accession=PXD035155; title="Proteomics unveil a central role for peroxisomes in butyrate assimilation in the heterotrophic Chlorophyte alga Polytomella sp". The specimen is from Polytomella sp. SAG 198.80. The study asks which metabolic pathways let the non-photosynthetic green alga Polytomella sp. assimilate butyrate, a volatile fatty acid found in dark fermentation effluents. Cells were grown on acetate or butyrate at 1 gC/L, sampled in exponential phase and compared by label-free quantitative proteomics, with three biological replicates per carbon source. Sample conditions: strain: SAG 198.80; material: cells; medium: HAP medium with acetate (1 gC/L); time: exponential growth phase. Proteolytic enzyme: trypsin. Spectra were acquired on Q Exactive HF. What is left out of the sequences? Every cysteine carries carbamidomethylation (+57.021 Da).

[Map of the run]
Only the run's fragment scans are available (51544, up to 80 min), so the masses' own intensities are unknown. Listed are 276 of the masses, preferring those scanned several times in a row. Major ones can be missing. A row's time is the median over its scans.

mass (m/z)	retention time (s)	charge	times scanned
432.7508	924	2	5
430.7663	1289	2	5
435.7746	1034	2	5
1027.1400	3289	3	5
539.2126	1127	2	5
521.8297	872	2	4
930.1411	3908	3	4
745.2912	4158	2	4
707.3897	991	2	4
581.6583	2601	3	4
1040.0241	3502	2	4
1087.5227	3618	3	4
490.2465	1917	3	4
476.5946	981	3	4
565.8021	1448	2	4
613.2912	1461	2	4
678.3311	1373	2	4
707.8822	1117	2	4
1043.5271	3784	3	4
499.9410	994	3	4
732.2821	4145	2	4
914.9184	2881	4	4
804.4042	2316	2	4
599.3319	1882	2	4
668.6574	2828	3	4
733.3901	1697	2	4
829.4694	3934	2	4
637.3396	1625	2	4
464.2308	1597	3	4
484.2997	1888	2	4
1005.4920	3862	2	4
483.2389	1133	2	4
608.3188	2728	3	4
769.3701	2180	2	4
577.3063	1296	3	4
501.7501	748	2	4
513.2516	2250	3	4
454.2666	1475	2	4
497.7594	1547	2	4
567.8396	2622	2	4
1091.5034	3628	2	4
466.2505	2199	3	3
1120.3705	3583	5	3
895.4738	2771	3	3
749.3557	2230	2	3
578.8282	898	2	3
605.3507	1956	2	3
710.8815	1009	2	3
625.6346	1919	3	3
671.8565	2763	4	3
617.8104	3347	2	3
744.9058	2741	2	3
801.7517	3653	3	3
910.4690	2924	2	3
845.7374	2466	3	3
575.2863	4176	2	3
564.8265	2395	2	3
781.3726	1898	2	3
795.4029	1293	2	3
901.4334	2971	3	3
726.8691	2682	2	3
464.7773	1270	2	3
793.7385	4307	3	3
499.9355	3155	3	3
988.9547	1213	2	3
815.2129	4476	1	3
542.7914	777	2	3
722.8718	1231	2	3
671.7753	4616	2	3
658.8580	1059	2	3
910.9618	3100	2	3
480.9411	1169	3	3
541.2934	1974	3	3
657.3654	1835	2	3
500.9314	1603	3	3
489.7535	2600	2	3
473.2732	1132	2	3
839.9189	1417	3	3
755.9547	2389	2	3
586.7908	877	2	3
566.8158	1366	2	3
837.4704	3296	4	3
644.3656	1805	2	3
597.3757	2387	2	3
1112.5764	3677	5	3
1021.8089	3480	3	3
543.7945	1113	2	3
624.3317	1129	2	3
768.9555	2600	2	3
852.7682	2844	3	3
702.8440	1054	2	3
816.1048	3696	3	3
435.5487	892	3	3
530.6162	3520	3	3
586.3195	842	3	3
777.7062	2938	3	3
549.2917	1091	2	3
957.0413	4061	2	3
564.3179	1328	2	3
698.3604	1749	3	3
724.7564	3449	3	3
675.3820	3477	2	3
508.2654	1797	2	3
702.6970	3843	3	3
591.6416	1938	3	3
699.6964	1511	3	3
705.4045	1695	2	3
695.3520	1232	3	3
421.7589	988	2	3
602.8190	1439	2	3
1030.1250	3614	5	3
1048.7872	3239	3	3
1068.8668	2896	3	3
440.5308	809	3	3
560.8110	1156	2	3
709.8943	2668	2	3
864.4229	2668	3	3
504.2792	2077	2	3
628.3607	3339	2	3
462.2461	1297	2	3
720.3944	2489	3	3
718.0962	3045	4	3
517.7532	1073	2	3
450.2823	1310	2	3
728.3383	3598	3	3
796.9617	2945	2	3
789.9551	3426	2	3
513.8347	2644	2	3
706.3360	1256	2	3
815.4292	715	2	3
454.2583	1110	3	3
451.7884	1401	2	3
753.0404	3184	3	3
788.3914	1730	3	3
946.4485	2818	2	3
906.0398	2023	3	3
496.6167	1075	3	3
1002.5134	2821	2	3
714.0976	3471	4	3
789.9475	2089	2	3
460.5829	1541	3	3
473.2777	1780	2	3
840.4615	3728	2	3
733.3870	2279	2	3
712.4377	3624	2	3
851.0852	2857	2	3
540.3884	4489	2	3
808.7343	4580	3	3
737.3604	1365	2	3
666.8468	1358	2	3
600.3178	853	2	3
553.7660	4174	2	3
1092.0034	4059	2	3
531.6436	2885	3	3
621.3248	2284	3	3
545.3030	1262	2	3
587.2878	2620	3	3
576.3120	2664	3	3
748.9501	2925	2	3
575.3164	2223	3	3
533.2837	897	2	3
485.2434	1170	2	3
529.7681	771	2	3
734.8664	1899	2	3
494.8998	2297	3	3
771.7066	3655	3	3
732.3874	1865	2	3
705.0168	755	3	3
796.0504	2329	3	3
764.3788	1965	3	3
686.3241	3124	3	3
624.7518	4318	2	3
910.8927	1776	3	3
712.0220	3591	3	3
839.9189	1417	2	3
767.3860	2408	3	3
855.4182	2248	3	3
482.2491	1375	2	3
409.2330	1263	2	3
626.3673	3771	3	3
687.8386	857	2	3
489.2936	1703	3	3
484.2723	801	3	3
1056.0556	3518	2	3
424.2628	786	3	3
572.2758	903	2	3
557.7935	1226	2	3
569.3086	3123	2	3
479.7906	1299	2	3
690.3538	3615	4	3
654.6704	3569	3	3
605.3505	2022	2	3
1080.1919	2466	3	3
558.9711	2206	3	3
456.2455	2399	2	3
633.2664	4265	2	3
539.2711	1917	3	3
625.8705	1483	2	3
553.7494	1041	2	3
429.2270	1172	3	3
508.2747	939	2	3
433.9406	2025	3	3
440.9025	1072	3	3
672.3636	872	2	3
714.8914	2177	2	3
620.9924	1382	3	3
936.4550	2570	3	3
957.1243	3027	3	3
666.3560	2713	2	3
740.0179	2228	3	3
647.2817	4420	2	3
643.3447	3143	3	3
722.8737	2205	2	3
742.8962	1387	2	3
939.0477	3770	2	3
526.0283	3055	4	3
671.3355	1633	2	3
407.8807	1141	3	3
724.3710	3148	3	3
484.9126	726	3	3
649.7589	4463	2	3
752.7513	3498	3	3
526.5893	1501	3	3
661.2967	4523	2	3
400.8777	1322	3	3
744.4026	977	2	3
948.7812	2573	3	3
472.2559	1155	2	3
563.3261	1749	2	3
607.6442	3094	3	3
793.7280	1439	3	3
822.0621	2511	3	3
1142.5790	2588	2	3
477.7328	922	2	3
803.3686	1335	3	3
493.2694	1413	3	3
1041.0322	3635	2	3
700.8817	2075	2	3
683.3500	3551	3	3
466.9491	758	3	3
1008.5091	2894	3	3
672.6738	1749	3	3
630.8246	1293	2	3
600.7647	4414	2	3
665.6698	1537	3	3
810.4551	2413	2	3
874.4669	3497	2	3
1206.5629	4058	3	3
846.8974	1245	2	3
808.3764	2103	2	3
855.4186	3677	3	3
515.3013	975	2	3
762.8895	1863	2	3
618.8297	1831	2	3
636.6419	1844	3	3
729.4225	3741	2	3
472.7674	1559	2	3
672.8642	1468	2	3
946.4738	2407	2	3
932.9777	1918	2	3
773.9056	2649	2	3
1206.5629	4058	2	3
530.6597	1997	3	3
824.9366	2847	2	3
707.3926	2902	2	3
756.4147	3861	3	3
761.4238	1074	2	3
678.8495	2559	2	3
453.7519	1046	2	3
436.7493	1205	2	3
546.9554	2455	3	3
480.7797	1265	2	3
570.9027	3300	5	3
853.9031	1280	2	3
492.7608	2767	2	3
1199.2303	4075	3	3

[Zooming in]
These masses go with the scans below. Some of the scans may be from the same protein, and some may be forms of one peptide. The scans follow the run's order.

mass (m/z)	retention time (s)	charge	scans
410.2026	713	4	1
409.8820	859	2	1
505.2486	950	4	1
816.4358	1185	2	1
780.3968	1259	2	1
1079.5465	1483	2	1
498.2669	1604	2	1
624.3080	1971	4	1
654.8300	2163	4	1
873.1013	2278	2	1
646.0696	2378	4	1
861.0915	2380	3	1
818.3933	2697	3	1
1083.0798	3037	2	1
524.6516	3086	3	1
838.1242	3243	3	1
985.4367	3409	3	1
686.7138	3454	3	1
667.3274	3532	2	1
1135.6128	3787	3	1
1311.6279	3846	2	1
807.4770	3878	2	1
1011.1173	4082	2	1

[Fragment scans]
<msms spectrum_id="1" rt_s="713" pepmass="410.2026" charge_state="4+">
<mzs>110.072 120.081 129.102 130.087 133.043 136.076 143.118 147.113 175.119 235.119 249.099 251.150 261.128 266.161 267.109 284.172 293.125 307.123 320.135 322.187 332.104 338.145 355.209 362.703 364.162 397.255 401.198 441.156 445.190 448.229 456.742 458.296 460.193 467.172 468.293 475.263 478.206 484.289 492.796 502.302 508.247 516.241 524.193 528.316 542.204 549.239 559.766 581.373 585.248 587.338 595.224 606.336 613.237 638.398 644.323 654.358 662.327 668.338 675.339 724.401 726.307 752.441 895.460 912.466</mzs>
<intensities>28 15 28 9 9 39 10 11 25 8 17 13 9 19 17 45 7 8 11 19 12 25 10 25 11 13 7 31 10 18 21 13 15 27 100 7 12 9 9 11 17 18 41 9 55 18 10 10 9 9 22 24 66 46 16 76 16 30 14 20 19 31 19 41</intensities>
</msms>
Assignments: H immonium (110.072), y1-18 (129.102), y1-17 (130.087), C(cam) immonium (133.043), y1 (147.113), b2-18 (249.099), internal-LH (251.150), y2-18 (266.161), b2 (267.109), y2 (284.172), b6^2 (307.123), b3-18 (320.135), internal-ALH (322.187), internal-CNG (332.104), b3 (338.145), y3 (397.255), y8-17^2 (448.229), y8^2 (456.742), b4-18 (467.172), y4 (468.293), b5-64 (478.206), b5-18 (524.193), b5 (542.204), b6-64 (549.239), y5 (581.373), a6 (585.248), b6-18 (595.224), b6 (613.237), y6 (638.398), b7-64 (662.327), y7 (752.441), y8 (912.466)
What it could be:
  EHAM[+15.9949]GAICNGIALHK [very high, 99%]
Source protein: Transketolase (PPAR00522_LOCUS13317, A0A7S0V5K1, Polytomella parva)

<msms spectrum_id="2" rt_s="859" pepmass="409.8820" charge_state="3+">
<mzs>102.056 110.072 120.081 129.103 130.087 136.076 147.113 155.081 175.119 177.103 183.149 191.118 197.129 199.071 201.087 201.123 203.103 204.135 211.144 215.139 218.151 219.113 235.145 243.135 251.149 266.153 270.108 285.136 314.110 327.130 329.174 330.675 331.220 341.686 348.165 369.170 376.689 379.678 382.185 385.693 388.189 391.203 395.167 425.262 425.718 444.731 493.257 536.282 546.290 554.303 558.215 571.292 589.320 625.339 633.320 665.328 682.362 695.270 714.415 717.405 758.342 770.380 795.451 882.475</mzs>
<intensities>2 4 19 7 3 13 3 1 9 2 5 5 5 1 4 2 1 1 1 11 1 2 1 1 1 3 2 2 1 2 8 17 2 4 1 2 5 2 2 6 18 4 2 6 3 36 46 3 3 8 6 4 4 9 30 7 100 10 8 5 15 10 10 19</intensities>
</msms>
Assignments: a1 (102.056), y1 (175.119), a2 (215.139), b2 (243.135), y4^2 (266.153), y8^3 (329.174), y5^2 (330.675), y2 (331.220), y6-17^2 (379.678), y6^2 (388.189), y7^2 (444.731), y8^2 (493.257), y6-17 (758.342)
What it could be:
  ELPLDEAERR [very high, 99%]
Source protein: BZIP domain-containing protein (PPAR00522_LOCUS14083, A0A7S0VB73, Polytomella parva)

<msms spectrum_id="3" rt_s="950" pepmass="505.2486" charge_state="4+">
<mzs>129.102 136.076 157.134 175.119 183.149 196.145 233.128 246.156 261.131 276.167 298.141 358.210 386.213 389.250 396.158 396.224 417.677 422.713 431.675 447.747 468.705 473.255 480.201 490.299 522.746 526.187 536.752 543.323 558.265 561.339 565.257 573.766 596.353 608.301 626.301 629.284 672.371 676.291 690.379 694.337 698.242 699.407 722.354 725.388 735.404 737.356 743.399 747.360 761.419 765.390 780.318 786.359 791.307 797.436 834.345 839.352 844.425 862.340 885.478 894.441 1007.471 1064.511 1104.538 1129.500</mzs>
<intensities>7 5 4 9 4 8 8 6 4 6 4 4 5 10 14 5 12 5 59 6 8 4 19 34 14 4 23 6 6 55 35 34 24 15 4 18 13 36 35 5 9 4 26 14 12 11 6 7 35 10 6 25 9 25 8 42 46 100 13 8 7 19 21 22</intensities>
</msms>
Assignments: y1 (175.119), y2 (276.167), y3 (389.250), b8^2 (396.158), internal-PLGQ (396.224), b9^2 (431.675), b10^2 (480.201), y4 (490.299), b5 (526.187), y5-18 (543.323), y5 (561.339), b12^2 (565.257), b13^2 (629.284), y6-18 (672.371), y6 (690.379), y7-18 (743.399), y7 (761.419), b8 (791.307), a9 (834.345), b9 (862.340), b12 (1129.500)
What it could be:
  ADSHDAHGAPLGQAEATLTR [very high, 99%]
Source protein: Transketolase (PPAR00522_LOCUS13317, A0A7S0V5K1, Polytomella parva)

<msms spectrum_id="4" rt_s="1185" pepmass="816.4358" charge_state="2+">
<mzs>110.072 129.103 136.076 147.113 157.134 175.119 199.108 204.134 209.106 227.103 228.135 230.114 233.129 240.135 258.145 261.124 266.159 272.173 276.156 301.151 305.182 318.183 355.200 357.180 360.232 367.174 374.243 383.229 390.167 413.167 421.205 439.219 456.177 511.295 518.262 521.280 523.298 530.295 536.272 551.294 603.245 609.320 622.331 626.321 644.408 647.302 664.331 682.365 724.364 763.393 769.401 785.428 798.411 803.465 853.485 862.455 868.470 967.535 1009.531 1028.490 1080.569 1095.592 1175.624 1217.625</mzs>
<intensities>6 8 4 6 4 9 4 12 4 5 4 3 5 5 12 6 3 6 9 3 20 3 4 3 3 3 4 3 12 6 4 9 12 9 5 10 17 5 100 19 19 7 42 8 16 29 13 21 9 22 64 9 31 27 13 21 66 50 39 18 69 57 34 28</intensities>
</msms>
Assignments: H immonium (110.072), y1-18 (129.103), Y immonium (136.076), y1 (147.113), a2 (157.134), internal-VQ (228.135), internal-TQ (230.114), internal-PY-28 (233.129), y2-18 (258.145), internal-PY (261.124), y2 (276.156), internal-AFV (318.183), internal-TQH (367.174), internal-PYE (390.167), y3-18 (421.205), y3 (439.219), y4-18 (518.262), a5 (523.298), y4 (536.272), b5 (551.294), y10^2 (609.320), b6 (622.331), y5-17 (647.302), y5 (664.331), y6 (763.393), b7 (769.401), b8 (868.470), b9 (967.535), y8 (1009.531), y9 (1080.569), b10 (1095.592), b11-17 (1175.624), y10 (1217.625)
What it could be:
  AITQHAFVVQPYEK selected as M+1 [very high, 99%]
Source protein: RNA helicase (PPAR00522_LOCUS8497, A0A7S0YC64, Polytomella parva)

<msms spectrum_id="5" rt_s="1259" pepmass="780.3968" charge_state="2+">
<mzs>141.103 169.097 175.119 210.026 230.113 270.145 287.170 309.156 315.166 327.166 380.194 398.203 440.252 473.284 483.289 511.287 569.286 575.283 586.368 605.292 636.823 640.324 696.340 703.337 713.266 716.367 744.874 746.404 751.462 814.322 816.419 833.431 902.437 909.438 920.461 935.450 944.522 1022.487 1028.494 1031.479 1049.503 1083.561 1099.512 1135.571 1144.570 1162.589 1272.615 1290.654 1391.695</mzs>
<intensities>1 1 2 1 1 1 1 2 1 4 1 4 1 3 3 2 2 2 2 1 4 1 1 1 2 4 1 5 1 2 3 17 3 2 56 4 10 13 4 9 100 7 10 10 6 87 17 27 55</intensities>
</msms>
Assignments: a2 (141.103), b2 (169.097), y1 (175.119), internal-TQ (230.113), b3 (270.145), internal-PTQ-18 (309.156), internal-PTQ (327.166), b4-18 (380.194), b4 (398.203), internal-PTQL (440.252), y4 (473.284), a5 (483.289), b5 (511.287), y5 (586.368), y11-18^2 (636.823), b6 (640.324), y13^2 (744.874), y6 (746.404), y7 (833.431), y8 (920.461), y9 (1049.503), y10-18 (1144.570), y10 (1162.589), y11 (1290.654), y12 (1391.695)
What it could be:
  APTQLESSCINAIR [very high, 99%]
Source protein: Transketolase (PPAR00522_LOCUS13317, A0A7S0V5K1, Polytomella parva)

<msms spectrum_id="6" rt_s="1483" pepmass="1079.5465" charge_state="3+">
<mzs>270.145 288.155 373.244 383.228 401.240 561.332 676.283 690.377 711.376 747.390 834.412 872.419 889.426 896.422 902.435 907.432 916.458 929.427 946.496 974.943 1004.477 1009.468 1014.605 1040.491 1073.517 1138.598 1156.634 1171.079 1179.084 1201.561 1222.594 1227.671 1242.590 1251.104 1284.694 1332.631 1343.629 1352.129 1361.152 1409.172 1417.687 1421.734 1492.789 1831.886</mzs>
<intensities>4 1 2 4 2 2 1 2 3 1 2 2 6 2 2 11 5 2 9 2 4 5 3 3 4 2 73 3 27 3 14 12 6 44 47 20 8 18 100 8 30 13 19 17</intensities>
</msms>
Assignments: b3-18 (270.145), b3 (288.155), a4 (373.244), b4-18 (383.228), b4 (401.240), y5 (561.332), y6 (690.377), y14^2 (711.376), b18^2 (907.432), y18^2 (916.458), y9 (946.496), b20^2 (1004.477), y21^2 (1073.517), y11 (1156.634), y23^2 (1179.084), y24^2 (1222.594), y12 (1227.671), y25-17^2 (1242.590), y25^2 (1251.104), y13 (1284.694), y26^2 (1332.631), y27-18^2 (1352.129), y27^2 (1361.152), y28-17^2 (1409.172), y28^2 (1417.687), y14 (1421.734), y15 (1492.789), y18 (1831.886)
What it could be:
  VSTLIGYGSPNKADSHDAHGAPLGQAEATLTR selected as M+2 [very high, 99%]
Source protein: Transketolase (PPAR00522_LOCUS13317, A0A7S0V5K1, Polytomella parva)

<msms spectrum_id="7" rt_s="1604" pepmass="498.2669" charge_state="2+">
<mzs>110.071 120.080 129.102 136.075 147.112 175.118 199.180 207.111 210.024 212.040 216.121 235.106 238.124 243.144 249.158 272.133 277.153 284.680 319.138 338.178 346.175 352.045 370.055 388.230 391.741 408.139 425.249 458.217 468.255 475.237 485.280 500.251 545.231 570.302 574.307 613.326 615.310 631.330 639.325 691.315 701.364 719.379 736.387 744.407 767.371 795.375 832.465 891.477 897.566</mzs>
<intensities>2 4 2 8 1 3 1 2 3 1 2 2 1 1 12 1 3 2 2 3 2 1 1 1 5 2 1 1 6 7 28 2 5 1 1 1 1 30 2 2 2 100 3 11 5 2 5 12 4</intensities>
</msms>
Assignments: F immonium (120.080), Y immonium (136.075), y1 (175.118), internal-SF-28 (207.111), internal-SF (235.106), y5^2 (243.144), a2 (249.158), y3-17 (272.133), b2 (277.153), b3-18 (346.175), y4 (388.230), y5-17 (468.255), y5 (485.280), y7-18 (701.364), y7 (719.379), y8 (832.465)
What it could be:
  YISFPVGGR [very high, 99%]
Source protein: 26S proteasome regulatory subunit RPN2 C-terminal domain-containing protein (PPAR00522_LOCUS11, A0A7S0Y936, Polytomella parva)

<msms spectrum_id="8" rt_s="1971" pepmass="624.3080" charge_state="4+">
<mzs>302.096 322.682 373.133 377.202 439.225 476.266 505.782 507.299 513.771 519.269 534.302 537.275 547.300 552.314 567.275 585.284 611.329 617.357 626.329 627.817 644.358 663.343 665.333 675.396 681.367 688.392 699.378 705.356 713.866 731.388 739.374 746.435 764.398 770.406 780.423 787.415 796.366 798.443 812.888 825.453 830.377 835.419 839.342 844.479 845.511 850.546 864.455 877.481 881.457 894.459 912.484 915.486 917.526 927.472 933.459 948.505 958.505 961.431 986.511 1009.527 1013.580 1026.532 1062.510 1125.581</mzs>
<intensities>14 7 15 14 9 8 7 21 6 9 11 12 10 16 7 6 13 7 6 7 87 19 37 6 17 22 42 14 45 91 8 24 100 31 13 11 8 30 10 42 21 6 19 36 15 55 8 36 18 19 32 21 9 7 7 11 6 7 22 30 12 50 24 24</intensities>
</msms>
Assignments: y9^2 (505.782), y5 (617.357), y11^2 (627.817), y12^2 (663.343), y6 (688.392), y13-17^2 (705.356), y13^2 (713.866), y14^2 (770.406), y7 (825.453), y15-17^2 (835.419), y16^2 (894.459), y10 (1125.581)
What it could be:
  AGATGDAYTFLTAEDGKHASELIR [high, 90%]
Source protein: RNA helicase (PPAR00522_LOCUS8497, A0A7S0YC64, Polytomella parva)

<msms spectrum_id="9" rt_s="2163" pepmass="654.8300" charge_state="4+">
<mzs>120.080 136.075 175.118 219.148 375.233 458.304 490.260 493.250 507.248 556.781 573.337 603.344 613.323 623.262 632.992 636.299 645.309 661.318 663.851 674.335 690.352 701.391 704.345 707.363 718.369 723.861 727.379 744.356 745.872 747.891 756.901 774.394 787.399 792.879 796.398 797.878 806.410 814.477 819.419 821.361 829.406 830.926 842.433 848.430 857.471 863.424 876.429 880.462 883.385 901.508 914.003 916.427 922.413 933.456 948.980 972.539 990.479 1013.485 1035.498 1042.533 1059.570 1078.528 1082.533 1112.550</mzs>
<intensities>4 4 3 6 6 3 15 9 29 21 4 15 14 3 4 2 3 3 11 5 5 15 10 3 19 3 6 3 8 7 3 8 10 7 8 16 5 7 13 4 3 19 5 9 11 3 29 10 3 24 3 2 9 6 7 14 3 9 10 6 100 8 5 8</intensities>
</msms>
Assignments: Y immonium (136.075), y1 (175.118), y3 (375.233), y4 (490.260), b8^2 (507.248), b9^2 (556.781), y5 (603.344), b10^2 (613.323), b11^2 (663.851), b6 (690.352), y6 (718.369), y14-17^2 (744.356), b13-18^2 (747.891), b13^2 (756.901), y7 (819.419), b15^2 (842.433), b7 (876.429), y8-17 (916.427), y8 (933.456), y9 (990.479), b8 (1013.485), b9 (1112.550)
What it could be:
  RYEALGWHVLTVSNGNTDIDSIR [very high, 99%]
Source protein: Transketolase (PPAR00522_LOCUS13317, A0A7S0V5K1, Polytomella parva)

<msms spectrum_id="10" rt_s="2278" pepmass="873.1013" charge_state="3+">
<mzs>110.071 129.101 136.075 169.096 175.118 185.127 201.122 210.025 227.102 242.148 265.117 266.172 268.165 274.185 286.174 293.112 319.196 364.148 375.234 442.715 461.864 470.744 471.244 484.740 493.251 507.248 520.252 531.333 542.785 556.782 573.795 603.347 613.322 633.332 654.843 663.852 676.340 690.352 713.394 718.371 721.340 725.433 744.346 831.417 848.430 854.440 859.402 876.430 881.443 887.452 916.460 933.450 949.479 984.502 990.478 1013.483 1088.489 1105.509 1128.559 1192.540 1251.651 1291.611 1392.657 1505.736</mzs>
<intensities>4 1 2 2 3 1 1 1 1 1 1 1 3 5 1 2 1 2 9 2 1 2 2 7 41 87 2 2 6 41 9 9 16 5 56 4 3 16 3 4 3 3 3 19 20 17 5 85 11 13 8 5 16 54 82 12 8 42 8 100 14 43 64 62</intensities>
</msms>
Compared with scan 9, this peptide measures about 0.99 Da heavier. Recurring here: that scan's b10^2, b11^2, y1, y3, y5, y6, y8 and y9.
Assignments: H immonium (110.071), Y immonium (136.075), y1 (175.118), internal-AL (185.127), internal-TV (201.122), internal-ALG (242.148), internal-YE-28 (265.117), internal-YE (293.112), internal-YEA (364.148), y3 (375.234), b8^2 (507.248), b4 (520.252), b9^2 (556.782), y5 (603.347), b10^2 (613.322), b5 (633.332), b11-18^2 (654.843), b11^2 (663.852), b6 (690.352), y6 (718.371), b7-17 (859.402), b7 (876.430), y8 (933.450), y9 (990.478), b8 (1013.483), y10-17 (1088.489), y10 (1105.509), y11 (1192.540), y12 (1291.611), y13 (1392.657), y14 (1505.736)
What it could be:
  RYEALGWHVLTVSN[+0.9840]GNTDIDSIR [very high, 99%]
Source protein: Transketolase (PPAR00522_LOCUS13317, A0A7S0V5K1, Polytomella parva)

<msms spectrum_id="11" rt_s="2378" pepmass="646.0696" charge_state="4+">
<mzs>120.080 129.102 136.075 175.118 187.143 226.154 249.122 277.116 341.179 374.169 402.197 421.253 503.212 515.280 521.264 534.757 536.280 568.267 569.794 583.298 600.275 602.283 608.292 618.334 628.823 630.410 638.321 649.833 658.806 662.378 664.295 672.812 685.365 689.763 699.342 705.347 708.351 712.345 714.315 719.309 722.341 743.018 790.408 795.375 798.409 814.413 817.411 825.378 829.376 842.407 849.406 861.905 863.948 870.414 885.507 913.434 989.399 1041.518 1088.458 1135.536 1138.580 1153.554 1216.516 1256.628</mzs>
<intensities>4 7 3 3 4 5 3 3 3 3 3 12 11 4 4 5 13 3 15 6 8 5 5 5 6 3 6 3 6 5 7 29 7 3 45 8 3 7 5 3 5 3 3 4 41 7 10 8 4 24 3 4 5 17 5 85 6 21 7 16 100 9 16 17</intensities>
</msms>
Assignments: F immonium (120.080), Y immonium (136.075), y1 (175.118), internal-PK (226.154), internal-EF-28 (249.122), internal-EF (277.116), internal-PKD (341.179), internal-PEF (374.169), y3 (421.253), internal-PEFE (503.212), y8^2 (521.264), b9^2 (534.757), y4 (536.280), y9^2 (569.794), b10^2 (608.292), b11-17^2 (664.295), b11^2 (672.812), y5 (699.342), b6 (705.347), b12^2 (722.341), y6 (798.409), a7 (814.413), b7-17 (825.378), b7 (842.407), y14-17^2 (861.905), y7 (913.434), y8 (1041.518), y9 (1138.580)
What it could be:
  KNLGYEHPEFEVPKDVYDVFR [very high, 99%]
Source protein: Transketolase (PPAR00522_LOCUS13317, A0A7S0V5K1, Polytomella parva)

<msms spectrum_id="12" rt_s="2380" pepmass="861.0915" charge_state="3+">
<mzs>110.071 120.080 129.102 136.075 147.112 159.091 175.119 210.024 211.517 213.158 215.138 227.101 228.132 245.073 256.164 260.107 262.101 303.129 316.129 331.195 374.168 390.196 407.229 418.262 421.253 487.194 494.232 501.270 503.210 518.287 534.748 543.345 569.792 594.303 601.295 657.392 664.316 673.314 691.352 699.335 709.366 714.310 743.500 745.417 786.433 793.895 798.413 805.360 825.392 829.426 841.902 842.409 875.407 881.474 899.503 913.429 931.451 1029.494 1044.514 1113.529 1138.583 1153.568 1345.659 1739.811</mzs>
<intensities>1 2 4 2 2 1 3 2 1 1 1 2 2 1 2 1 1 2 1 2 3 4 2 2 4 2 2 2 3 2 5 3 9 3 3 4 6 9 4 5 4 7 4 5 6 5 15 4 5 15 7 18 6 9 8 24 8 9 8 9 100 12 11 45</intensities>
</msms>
Same neutral mass as scan 11, in a different charge state and at about the same time. Shared peaks include scan 11's b9^2, y1, y3, y5, y6, y7, y9 and y9^2.
Assignments: H immonium (110.071), F immonium (120.080), Y immonium (136.075), y1 (175.119), internal-PE (227.101), internal-NL (228.132), internal-PEF (374.168), y3 (421.253), internal-GYEH (487.194), internal-PEFE (503.210), b9^2 (534.748), y9^2 (569.792), y5 (699.335), y6 (798.413), b7-17 (825.392), b7 (842.409), y7 (913.429), y18^2 (1113.529), y9 (1138.583)
What it could be:
  KNLGYEHPEFEVPKDVYDVFR [high, 90%]
Source protein: Transketolase (PPAR00522_LOCUS13317, A0A7S0V5K1, Polytomella parva)

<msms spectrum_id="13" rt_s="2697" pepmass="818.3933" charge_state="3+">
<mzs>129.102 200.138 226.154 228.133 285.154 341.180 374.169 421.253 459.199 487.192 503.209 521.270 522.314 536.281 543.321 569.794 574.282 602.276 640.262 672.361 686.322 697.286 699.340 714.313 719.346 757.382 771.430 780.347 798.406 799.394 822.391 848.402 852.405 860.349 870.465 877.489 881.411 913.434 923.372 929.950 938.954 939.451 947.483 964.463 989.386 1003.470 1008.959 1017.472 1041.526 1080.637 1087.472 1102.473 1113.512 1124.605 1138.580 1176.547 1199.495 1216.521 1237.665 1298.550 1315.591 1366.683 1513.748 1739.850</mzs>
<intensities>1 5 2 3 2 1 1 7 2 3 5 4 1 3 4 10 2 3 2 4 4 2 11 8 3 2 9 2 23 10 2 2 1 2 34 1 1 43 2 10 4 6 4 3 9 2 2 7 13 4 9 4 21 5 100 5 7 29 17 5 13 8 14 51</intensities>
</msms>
Relative to scan 11, the neutral mass is about 128.09 Da lighter. Recurring here: that scan's y4, y5, y6, y7, y8, y8^2, y9 and y9^2. Moved by the same mass: scan 11's b7 to 714.313 (b6 here).
Assignments: a2 (200.138), internal-PK (226.154), b2 (228.133), b3 (285.154), internal-PKD (341.180), internal-PEF (374.169), y3 (421.253), internal-GYEH (487.192), internal-PEFE (503.209), y8^2 (521.270), y4 (536.281), y9^2 (569.794), internal-PEFEV (602.276), a6 (686.322), b6-17 (697.286), y5 (699.340), b6 (714.313), y12^2 (757.382), y6 (798.406), y7 (913.434), b8-17 (923.372), y15-18^2 (929.950), y15^2 (938.954), y15^2 isotope (939.451), y16^2 (1003.470), y8 (1041.526), b9 (1087.472), y18^2 (1113.512), y9 (1138.580), b10-17 (1199.495), b10 (1216.521), y10 (1237.665), b11-17 (1298.550), b11 (1315.591), y11 (1366.683), y12 (1513.748), y14 (1739.850)
What it could be:
  NLGYEHPEFEVPKDVYDVFR [very high, 99%]
Source protein: Transketolase (PPAR00522_LOCUS13317, A0A7S0V5K1, Polytomella parva)
Likely interfering peptide: EGVFYGQCSEICGANHSFM[+15.9949]PIVVEAISPR (4+), giving y5 (543.321), y6 (672.361), y7 (771.430), y10 (1080.637)

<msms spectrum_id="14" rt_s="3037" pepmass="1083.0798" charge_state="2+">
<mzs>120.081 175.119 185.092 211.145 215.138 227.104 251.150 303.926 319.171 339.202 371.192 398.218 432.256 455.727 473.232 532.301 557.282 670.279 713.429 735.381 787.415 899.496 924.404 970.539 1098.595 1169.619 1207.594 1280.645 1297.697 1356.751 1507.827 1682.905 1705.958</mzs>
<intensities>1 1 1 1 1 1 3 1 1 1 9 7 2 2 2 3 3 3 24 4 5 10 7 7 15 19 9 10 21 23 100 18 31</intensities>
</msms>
Assignments: F immonium (120.081), y1 (175.119), internal-PS (185.092), internal-PI (211.145), y3 (319.171), internal-PIQ (339.202), y4 (432.256), b6 (557.282), y7 (713.429), y8 (899.496), y9 (970.539), y10 (1098.595), y12 (1297.697), y14 (1507.827), y16 (1705.958)
What it could be:
  AGFPSPTPIQAQAWPIALSGR [very high, 99%]
Source protein: RNA helicase (PPAR00522_LOCUS8497, A0A7S0YC64, Polytomella parva)

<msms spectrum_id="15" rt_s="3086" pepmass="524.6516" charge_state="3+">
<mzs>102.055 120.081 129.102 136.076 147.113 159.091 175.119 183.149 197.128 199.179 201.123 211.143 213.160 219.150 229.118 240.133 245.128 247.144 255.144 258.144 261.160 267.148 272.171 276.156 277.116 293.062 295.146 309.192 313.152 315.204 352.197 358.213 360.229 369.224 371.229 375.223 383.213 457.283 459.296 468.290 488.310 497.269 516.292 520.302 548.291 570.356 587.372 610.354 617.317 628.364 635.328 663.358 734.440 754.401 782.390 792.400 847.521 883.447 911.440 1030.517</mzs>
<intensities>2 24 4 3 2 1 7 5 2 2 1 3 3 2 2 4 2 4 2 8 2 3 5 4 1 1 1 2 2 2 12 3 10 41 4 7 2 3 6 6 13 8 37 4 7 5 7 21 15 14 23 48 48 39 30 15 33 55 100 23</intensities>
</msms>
Assignments: a1 (102.055), F immonium (120.081), y1-18 (129.102), y1 (147.113), b2-18 (240.133), b2 (258.144), y2 (276.156), internal-PLF (358.213), internal-LFV (360.229), b3 (371.229), y3 (375.223), internal-PLFV (457.283), internal-FVLV (459.296), y4 (488.310), b5-18 (497.269), y5-17 (570.356), y5 (587.372), b6-18 (610.354), b6 (628.364), y6 (734.440), y7 (847.521)
What it could be:
  EKLSGLPLFVLVEK [very high, 99%]
Source protein: adenine phosphoribosyltransferase (PPAR00522_LOCUS13915, A0A7S0V746, Polytomella parva)
Likely interfering peptide: RPFFSFEFFPPR (3+), giving y1 (175.119), y2 (272.171), y3 (369.224), y4 (516.292), b5 (635.328), y5 (663.358), y6 (792.400), b7 (911.440)

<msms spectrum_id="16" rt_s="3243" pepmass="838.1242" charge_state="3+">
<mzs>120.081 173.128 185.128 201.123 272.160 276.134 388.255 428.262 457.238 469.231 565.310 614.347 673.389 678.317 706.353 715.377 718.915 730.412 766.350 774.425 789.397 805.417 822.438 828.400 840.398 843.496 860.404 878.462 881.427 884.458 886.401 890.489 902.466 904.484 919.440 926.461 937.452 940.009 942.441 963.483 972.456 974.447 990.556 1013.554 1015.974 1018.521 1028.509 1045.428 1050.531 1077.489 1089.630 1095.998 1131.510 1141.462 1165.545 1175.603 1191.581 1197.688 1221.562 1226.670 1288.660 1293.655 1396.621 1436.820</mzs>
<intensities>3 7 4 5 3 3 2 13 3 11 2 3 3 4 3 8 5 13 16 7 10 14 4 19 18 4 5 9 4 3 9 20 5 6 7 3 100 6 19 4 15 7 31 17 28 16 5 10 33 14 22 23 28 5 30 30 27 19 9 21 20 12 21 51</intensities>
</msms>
Assignments: F immonium (120.081), a2 (173.128), b2 (201.123), b3 (272.160), y4 (388.255), b5-18 (469.231), y7 (673.389), b7-18 (715.377), y14^2 (718.915), y8 (730.412), y15-17^2 (774.425), y9 (843.496), y17^2 (890.489), y18^2 (940.009), y10 (990.556), y19^2 (1013.554), y11 (1089.630), y12 (1226.670), y14 (1436.820)
What it could be:
  SIASQFVTNQPIHVFIGGVEAGLK [very high, 99%]
Source protein: RNA helicase (PPAR00522_LOCUS8497, A0A7S0YC64, Polytomella parva)

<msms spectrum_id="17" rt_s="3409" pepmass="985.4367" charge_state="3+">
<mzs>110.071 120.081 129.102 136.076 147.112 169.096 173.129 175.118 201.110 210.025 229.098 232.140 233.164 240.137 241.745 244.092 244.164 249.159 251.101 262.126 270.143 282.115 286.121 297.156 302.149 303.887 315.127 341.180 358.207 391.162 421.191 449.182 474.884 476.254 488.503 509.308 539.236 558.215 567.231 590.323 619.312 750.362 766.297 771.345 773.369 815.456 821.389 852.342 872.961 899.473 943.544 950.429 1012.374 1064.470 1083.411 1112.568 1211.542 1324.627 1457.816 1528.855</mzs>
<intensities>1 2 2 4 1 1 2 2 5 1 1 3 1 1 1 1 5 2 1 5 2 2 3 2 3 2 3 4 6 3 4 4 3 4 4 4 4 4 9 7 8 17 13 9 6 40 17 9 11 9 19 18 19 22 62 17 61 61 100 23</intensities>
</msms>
Assignments: H immonium (110.071), F immonium (120.081), y1-18 (129.102), Y immonium (136.076), y1 (147.112), internal-AP (169.096), internal-MP (229.098), internal-NE (244.092), y2 (244.164), b3 (282.115), internal-PGM (286.121), internal-NEA (315.127), y3-17 (341.180), y3 (358.207), internal-FNE (391.162), internal-PMGY (449.182), a6 (539.236), b6 (567.231), y5 (619.312), y6 (750.362), b15^2 (766.297), y7 (821.389), b9 (852.342), y8 (950.429), b10 (1012.374), y9 (1064.470), b11 (1083.411), y10 (1211.542), y11 (1324.627)
What it could be:
  SGHPGMPMGCAPMGYVLFNEAMNFNPK [very high, 99%]
Source protein: Transketolase (PPAR00522_LOCUS13317, A0A7S0V5K1, Polytomella parva)

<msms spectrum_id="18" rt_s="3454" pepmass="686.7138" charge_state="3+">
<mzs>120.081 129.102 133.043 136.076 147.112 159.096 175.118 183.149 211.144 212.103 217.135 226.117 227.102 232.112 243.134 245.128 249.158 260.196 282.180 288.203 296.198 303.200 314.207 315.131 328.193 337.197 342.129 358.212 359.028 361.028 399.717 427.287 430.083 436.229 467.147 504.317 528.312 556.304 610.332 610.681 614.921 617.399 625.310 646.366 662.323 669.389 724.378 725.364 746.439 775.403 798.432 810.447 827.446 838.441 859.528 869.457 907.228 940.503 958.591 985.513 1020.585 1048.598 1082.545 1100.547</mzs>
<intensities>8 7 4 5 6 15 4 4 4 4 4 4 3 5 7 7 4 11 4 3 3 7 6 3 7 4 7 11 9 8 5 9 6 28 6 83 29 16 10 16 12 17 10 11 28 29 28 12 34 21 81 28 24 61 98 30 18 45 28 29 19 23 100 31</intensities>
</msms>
Assignments: b3-18^2 (120.081), y1-18 (129.102), C(cam) immonium (133.043), y1 (147.112), internal-LP-28 (183.149), internal-LP (211.144), internal-EI (243.134), internal-PF (245.128), y2 (260.196), internal-AGGE (315.131), internal-LPF (358.212), b8^2 (399.717), y4 (504.317), a6 (528.312), b6 (556.304), y5 (617.399), b7 (669.389), y6 (746.439), b8 (798.432), y7 (859.528), b9 (869.457), b10 (940.503), y8 (958.591), b11 (1100.547)
What it could be:
  KAGGEILEAACVIELPFLK [very high, 99%]
Source protein: adenine phosphoribosyltransferase (PPAR00522_LOCUS13915, A0A7S0V746, Polytomella parva)

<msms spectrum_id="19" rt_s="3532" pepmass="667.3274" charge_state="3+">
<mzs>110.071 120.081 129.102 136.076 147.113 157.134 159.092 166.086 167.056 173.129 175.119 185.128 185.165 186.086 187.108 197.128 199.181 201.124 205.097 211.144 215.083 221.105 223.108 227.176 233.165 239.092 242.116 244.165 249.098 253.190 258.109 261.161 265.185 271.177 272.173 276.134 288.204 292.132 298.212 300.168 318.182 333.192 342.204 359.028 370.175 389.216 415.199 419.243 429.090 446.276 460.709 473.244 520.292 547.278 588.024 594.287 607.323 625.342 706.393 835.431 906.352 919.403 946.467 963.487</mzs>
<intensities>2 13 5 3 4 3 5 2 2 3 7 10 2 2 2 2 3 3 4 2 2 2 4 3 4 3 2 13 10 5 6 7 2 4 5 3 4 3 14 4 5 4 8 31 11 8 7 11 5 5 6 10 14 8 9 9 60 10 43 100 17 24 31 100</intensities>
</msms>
Assignments: nothing assigned
What it could be: no reliable match

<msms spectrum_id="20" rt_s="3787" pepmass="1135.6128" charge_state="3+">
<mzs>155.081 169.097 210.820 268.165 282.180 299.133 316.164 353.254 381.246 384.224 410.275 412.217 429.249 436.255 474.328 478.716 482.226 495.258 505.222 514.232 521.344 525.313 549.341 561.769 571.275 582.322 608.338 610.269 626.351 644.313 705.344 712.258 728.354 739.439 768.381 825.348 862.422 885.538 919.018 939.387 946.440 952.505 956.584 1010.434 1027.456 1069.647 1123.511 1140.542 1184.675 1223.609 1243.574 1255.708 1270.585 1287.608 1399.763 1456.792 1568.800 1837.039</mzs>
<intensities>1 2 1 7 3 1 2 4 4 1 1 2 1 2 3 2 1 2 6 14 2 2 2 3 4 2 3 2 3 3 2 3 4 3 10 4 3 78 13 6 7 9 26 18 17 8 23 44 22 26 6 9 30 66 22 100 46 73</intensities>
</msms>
Assignments: internal-PG (155.081), internal-PA (169.097), internal-LPG (268.165), internal-PAL (282.180), internal-PSN (299.133), internal-FPA (316.164), internal-LPGL (381.246), internal-PSNL (412.217), internal-ALFP (429.249), internal-PALPG (436.255), y4 (474.328), b8^2 (478.716), b9-18^2 (505.222), b9^2 (514.232), internal-PALPGL (549.341), b10-18^2 (561.769), internal-PSNLTL (626.351), b11^2 (644.313), b6-17 (712.258), b13^2 (728.354), b7-17 (825.348), y8 (885.538), y19^2 (919.018), b8-17 (939.387), y9 (956.584), b9-17 (1010.434), b9 (1027.456), y10 (1069.647), b10-17 (1123.511), b10 (1140.542), y11 (1184.675), b11-64 (1223.609), y12 (1255.708), b11-17 (1270.585), b11 (1287.608), y14 (1399.763), y15 (1456.792), b14 (1568.800), y19 (1837.039)
What it could be:
  QHSQTM[+15.9949]LNALFPALPGLIGGSADLAPSNLTLLK [high, 90%]
Source protein: Transketolase (PPAR00522_LOCUS13317, A0A7S0V5K1, Polytomella parva)

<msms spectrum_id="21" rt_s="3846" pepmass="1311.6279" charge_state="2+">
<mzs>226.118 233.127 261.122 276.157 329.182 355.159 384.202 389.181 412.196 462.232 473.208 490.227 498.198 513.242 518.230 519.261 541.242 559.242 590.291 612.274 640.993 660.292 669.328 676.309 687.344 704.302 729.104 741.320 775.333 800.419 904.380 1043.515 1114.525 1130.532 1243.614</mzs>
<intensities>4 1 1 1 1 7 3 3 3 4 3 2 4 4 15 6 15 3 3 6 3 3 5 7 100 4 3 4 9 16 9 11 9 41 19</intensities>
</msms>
Assignments: internal-PQ (226.118), a2 (233.127), b2 (261.122), y2 (276.157), internal-SQL (329.182), internal-PQE (355.159), b3 (389.181), internal-PAGW (412.196), y3 (462.232), a4 (490.227), b4 (518.230), y4 (519.261), internal-PQEW (541.242), y5 (590.291), internal-PQEWA (612.274), y6-18 (669.328), a5 (676.309), y6 (687.344), b5 (704.302), internal-PQEWAE (741.320), b6 (775.333), y7 (800.419), b7 (904.380), y9 (1043.515), y10 (1130.532), y11 (1243.614)
What it could be:
  YPQEWAEFSQLISNELPAGWEK [very high, 99%]
Source protein: Transketolase (PPAR00522_LOCUS13317, A0A7S0V5K1, Polytomella parva)

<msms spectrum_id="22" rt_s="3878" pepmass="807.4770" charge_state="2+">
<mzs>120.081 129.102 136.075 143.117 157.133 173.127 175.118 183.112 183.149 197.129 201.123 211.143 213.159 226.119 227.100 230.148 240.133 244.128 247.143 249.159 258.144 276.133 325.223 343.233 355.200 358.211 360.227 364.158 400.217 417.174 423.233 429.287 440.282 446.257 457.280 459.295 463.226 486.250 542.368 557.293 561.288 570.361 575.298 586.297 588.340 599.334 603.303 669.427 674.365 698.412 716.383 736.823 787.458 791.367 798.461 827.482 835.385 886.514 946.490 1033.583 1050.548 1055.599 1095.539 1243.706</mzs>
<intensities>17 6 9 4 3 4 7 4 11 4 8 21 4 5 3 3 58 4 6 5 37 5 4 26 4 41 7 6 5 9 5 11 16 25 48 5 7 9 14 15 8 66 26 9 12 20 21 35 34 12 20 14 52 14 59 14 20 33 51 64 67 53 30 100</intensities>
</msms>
Assignments: F immonium (120.081), a2 (173.127), b2-18 (183.112), internal-LP-28 (183.149), b2 (201.123), internal-LP (211.143), internal-VL (213.159), a3 (230.148), b3-18 (240.133), internal-FV (247.143), b3 (258.144), internal-PLF (358.211), internal-LFV (360.227), y4 (446.257), internal-PLFV (457.280), internal-FVLV (459.295), internal-VEKE (486.250), y5-18 (557.293), internal-PLFVL (570.361), y5 (575.298), internal-PLFVLV (669.427), y6 (674.365), y13-18^2 (698.412), y7 (787.458), precursor-18^2 (798.461), y8 (886.514), y9 (1033.583), y11 (1243.706)
What it could be:
  LSGLPLFVLVEKEGL [very high, 99%]
Source protein: adenine phosphoribosyltransferase (PPAR00522_LOCUS13915, A0A7S0V746, Polytomella parva)

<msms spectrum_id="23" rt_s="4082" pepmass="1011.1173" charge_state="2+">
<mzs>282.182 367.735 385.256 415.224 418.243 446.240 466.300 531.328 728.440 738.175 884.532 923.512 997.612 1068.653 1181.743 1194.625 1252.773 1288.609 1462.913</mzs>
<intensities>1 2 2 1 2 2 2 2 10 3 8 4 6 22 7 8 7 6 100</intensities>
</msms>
Assignments: internal-APL (282.182), y3 (385.256), internal-PLAIA (466.300), y6 (728.440), y8 (884.532), y9 (997.612), y10 (1068.653), y11 (1181.743), y12 (1252.773), y14 (1462.913)
What it could be:
  GLIFGAPLAIALGVPFVPLR [high, 90%]
Source protein: adenine phosphoribosyltransferase (PPAR00522_LOCUS13915, A0A7S0V746, Polytomella parva)

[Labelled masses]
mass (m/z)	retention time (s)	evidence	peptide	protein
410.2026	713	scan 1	EHAM[+15.9949]GAICNGIALHK	Transketolase (A0A7S0V5K1)
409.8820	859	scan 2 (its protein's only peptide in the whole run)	ELPLDEAERR	BZIP domain-containing protein (A0A7S0VB73) (rests on one peptide)
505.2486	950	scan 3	ADSHDAHGAPLGQAEATLTR	Transketolase (A0A7S0V5K1)
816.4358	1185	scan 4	AITQHAFVVQPYEK selected as M+1	RNA helicase (A0A7S0YC64)
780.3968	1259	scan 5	APTQLESSCINAIR	Transketolase (A0A7S0V5K1)
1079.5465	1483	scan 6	VSTLIGYGSPNKADSHDAHGAPLGQAEATLTR selected as M+2	Transketolase (A0A7S0V5K1)
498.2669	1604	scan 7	YISFPVGGR	26S proteasome regulatory subunit RPN2 C-terminal domain-containing protein (A0A7S0Y936)
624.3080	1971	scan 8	AGATGDAYTFLTAEDGKHASELIR	RNA helicase (A0A7S0YC64)
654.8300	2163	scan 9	RYEALGWHVLTVSNGNTDIDSIR	Transketolase (A0A7S0V5K1)
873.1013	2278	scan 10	RYEALGWHVLTVSN[+0.9840]GNTDIDSIR	Transketolase (A0A7S0V5K1)
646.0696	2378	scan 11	KNLGYEHPEFEVPKDVYDVFR	Transketolase (A0A7S0V5K1)
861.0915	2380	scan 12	KNLGYEHPEFEVPKDVYDVFR	Transketolase (A0A7S0V5K1)
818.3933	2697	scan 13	NLGYEHPEFEVPKDVYDVFR	Transketolase (A0A7S0V5K1)
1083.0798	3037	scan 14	AGFPSPTPIQAQAWPIALSGR	RNA helicase (A0A7S0YC64)
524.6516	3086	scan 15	EKLSGLPLFVLVEK	adenine phosphoribosyltransferase (A0A7S0V746)
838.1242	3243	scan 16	SIASQFVTNQPIHVFIGGVEAGLK	RNA helicase (A0A7S0YC64)
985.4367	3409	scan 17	SGHPGMPMGCAPMGYVLFNEAMNFNPK	Transketolase (A0A7S0V5K1)
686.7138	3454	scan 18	KAGGEILEAACVIELPFLK	adenine phosphoribosyltransferase (A0A7S0V746)
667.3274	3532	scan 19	unlabelled	-
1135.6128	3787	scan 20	QHSQTM[+15.9949]LNALFPALPGLIGGSADLAPSNLTLLK	Transketolase (A0A7S0V5K1)
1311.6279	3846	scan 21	YPQEWAEFSQLISNELPAGWEK	Transketolase (A0A7S0V5K1)
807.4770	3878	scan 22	LSGLPLFVLVEKEGL	adenine phosphoribosyltransferase (A0A7S0V746)
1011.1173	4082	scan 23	GLIFGAPLAIALGVPFVPLR	adenine phosphoribosyltransferase (A0A7S0V746)

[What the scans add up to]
- Scans 1, 3, 5, 6, 9, 10, 11, 12, 13, 17, 20 and 21: 10 peptides of Transketolase (PPAR00522_LOCUS13317, A0A7S0V5K1, Polytomella parva). These scans cover residues 52-65, 77-103, 259-281, 299-351, 375-396, 412-444 and 465-479 of its 510 residues.
- Scans 4, 8, 14 and 16: 4 peptides of RNA helicase (PPAR00522_LOCUS8497, A0A7S0YC64, Polytomella parva). These scans cover residues 160-180, 335-358, 362-375 and 482-505 of its 543 residues.
- Scans 15, 18, 22 and 23: 4 peptides of adenine phosphoribosyltransferase (PPAR00522_LOCUS13915, A0A7S0V746, Polytomella parva). These scans cover residues 67-86, 144-162 and 165-181 of its 181 residues.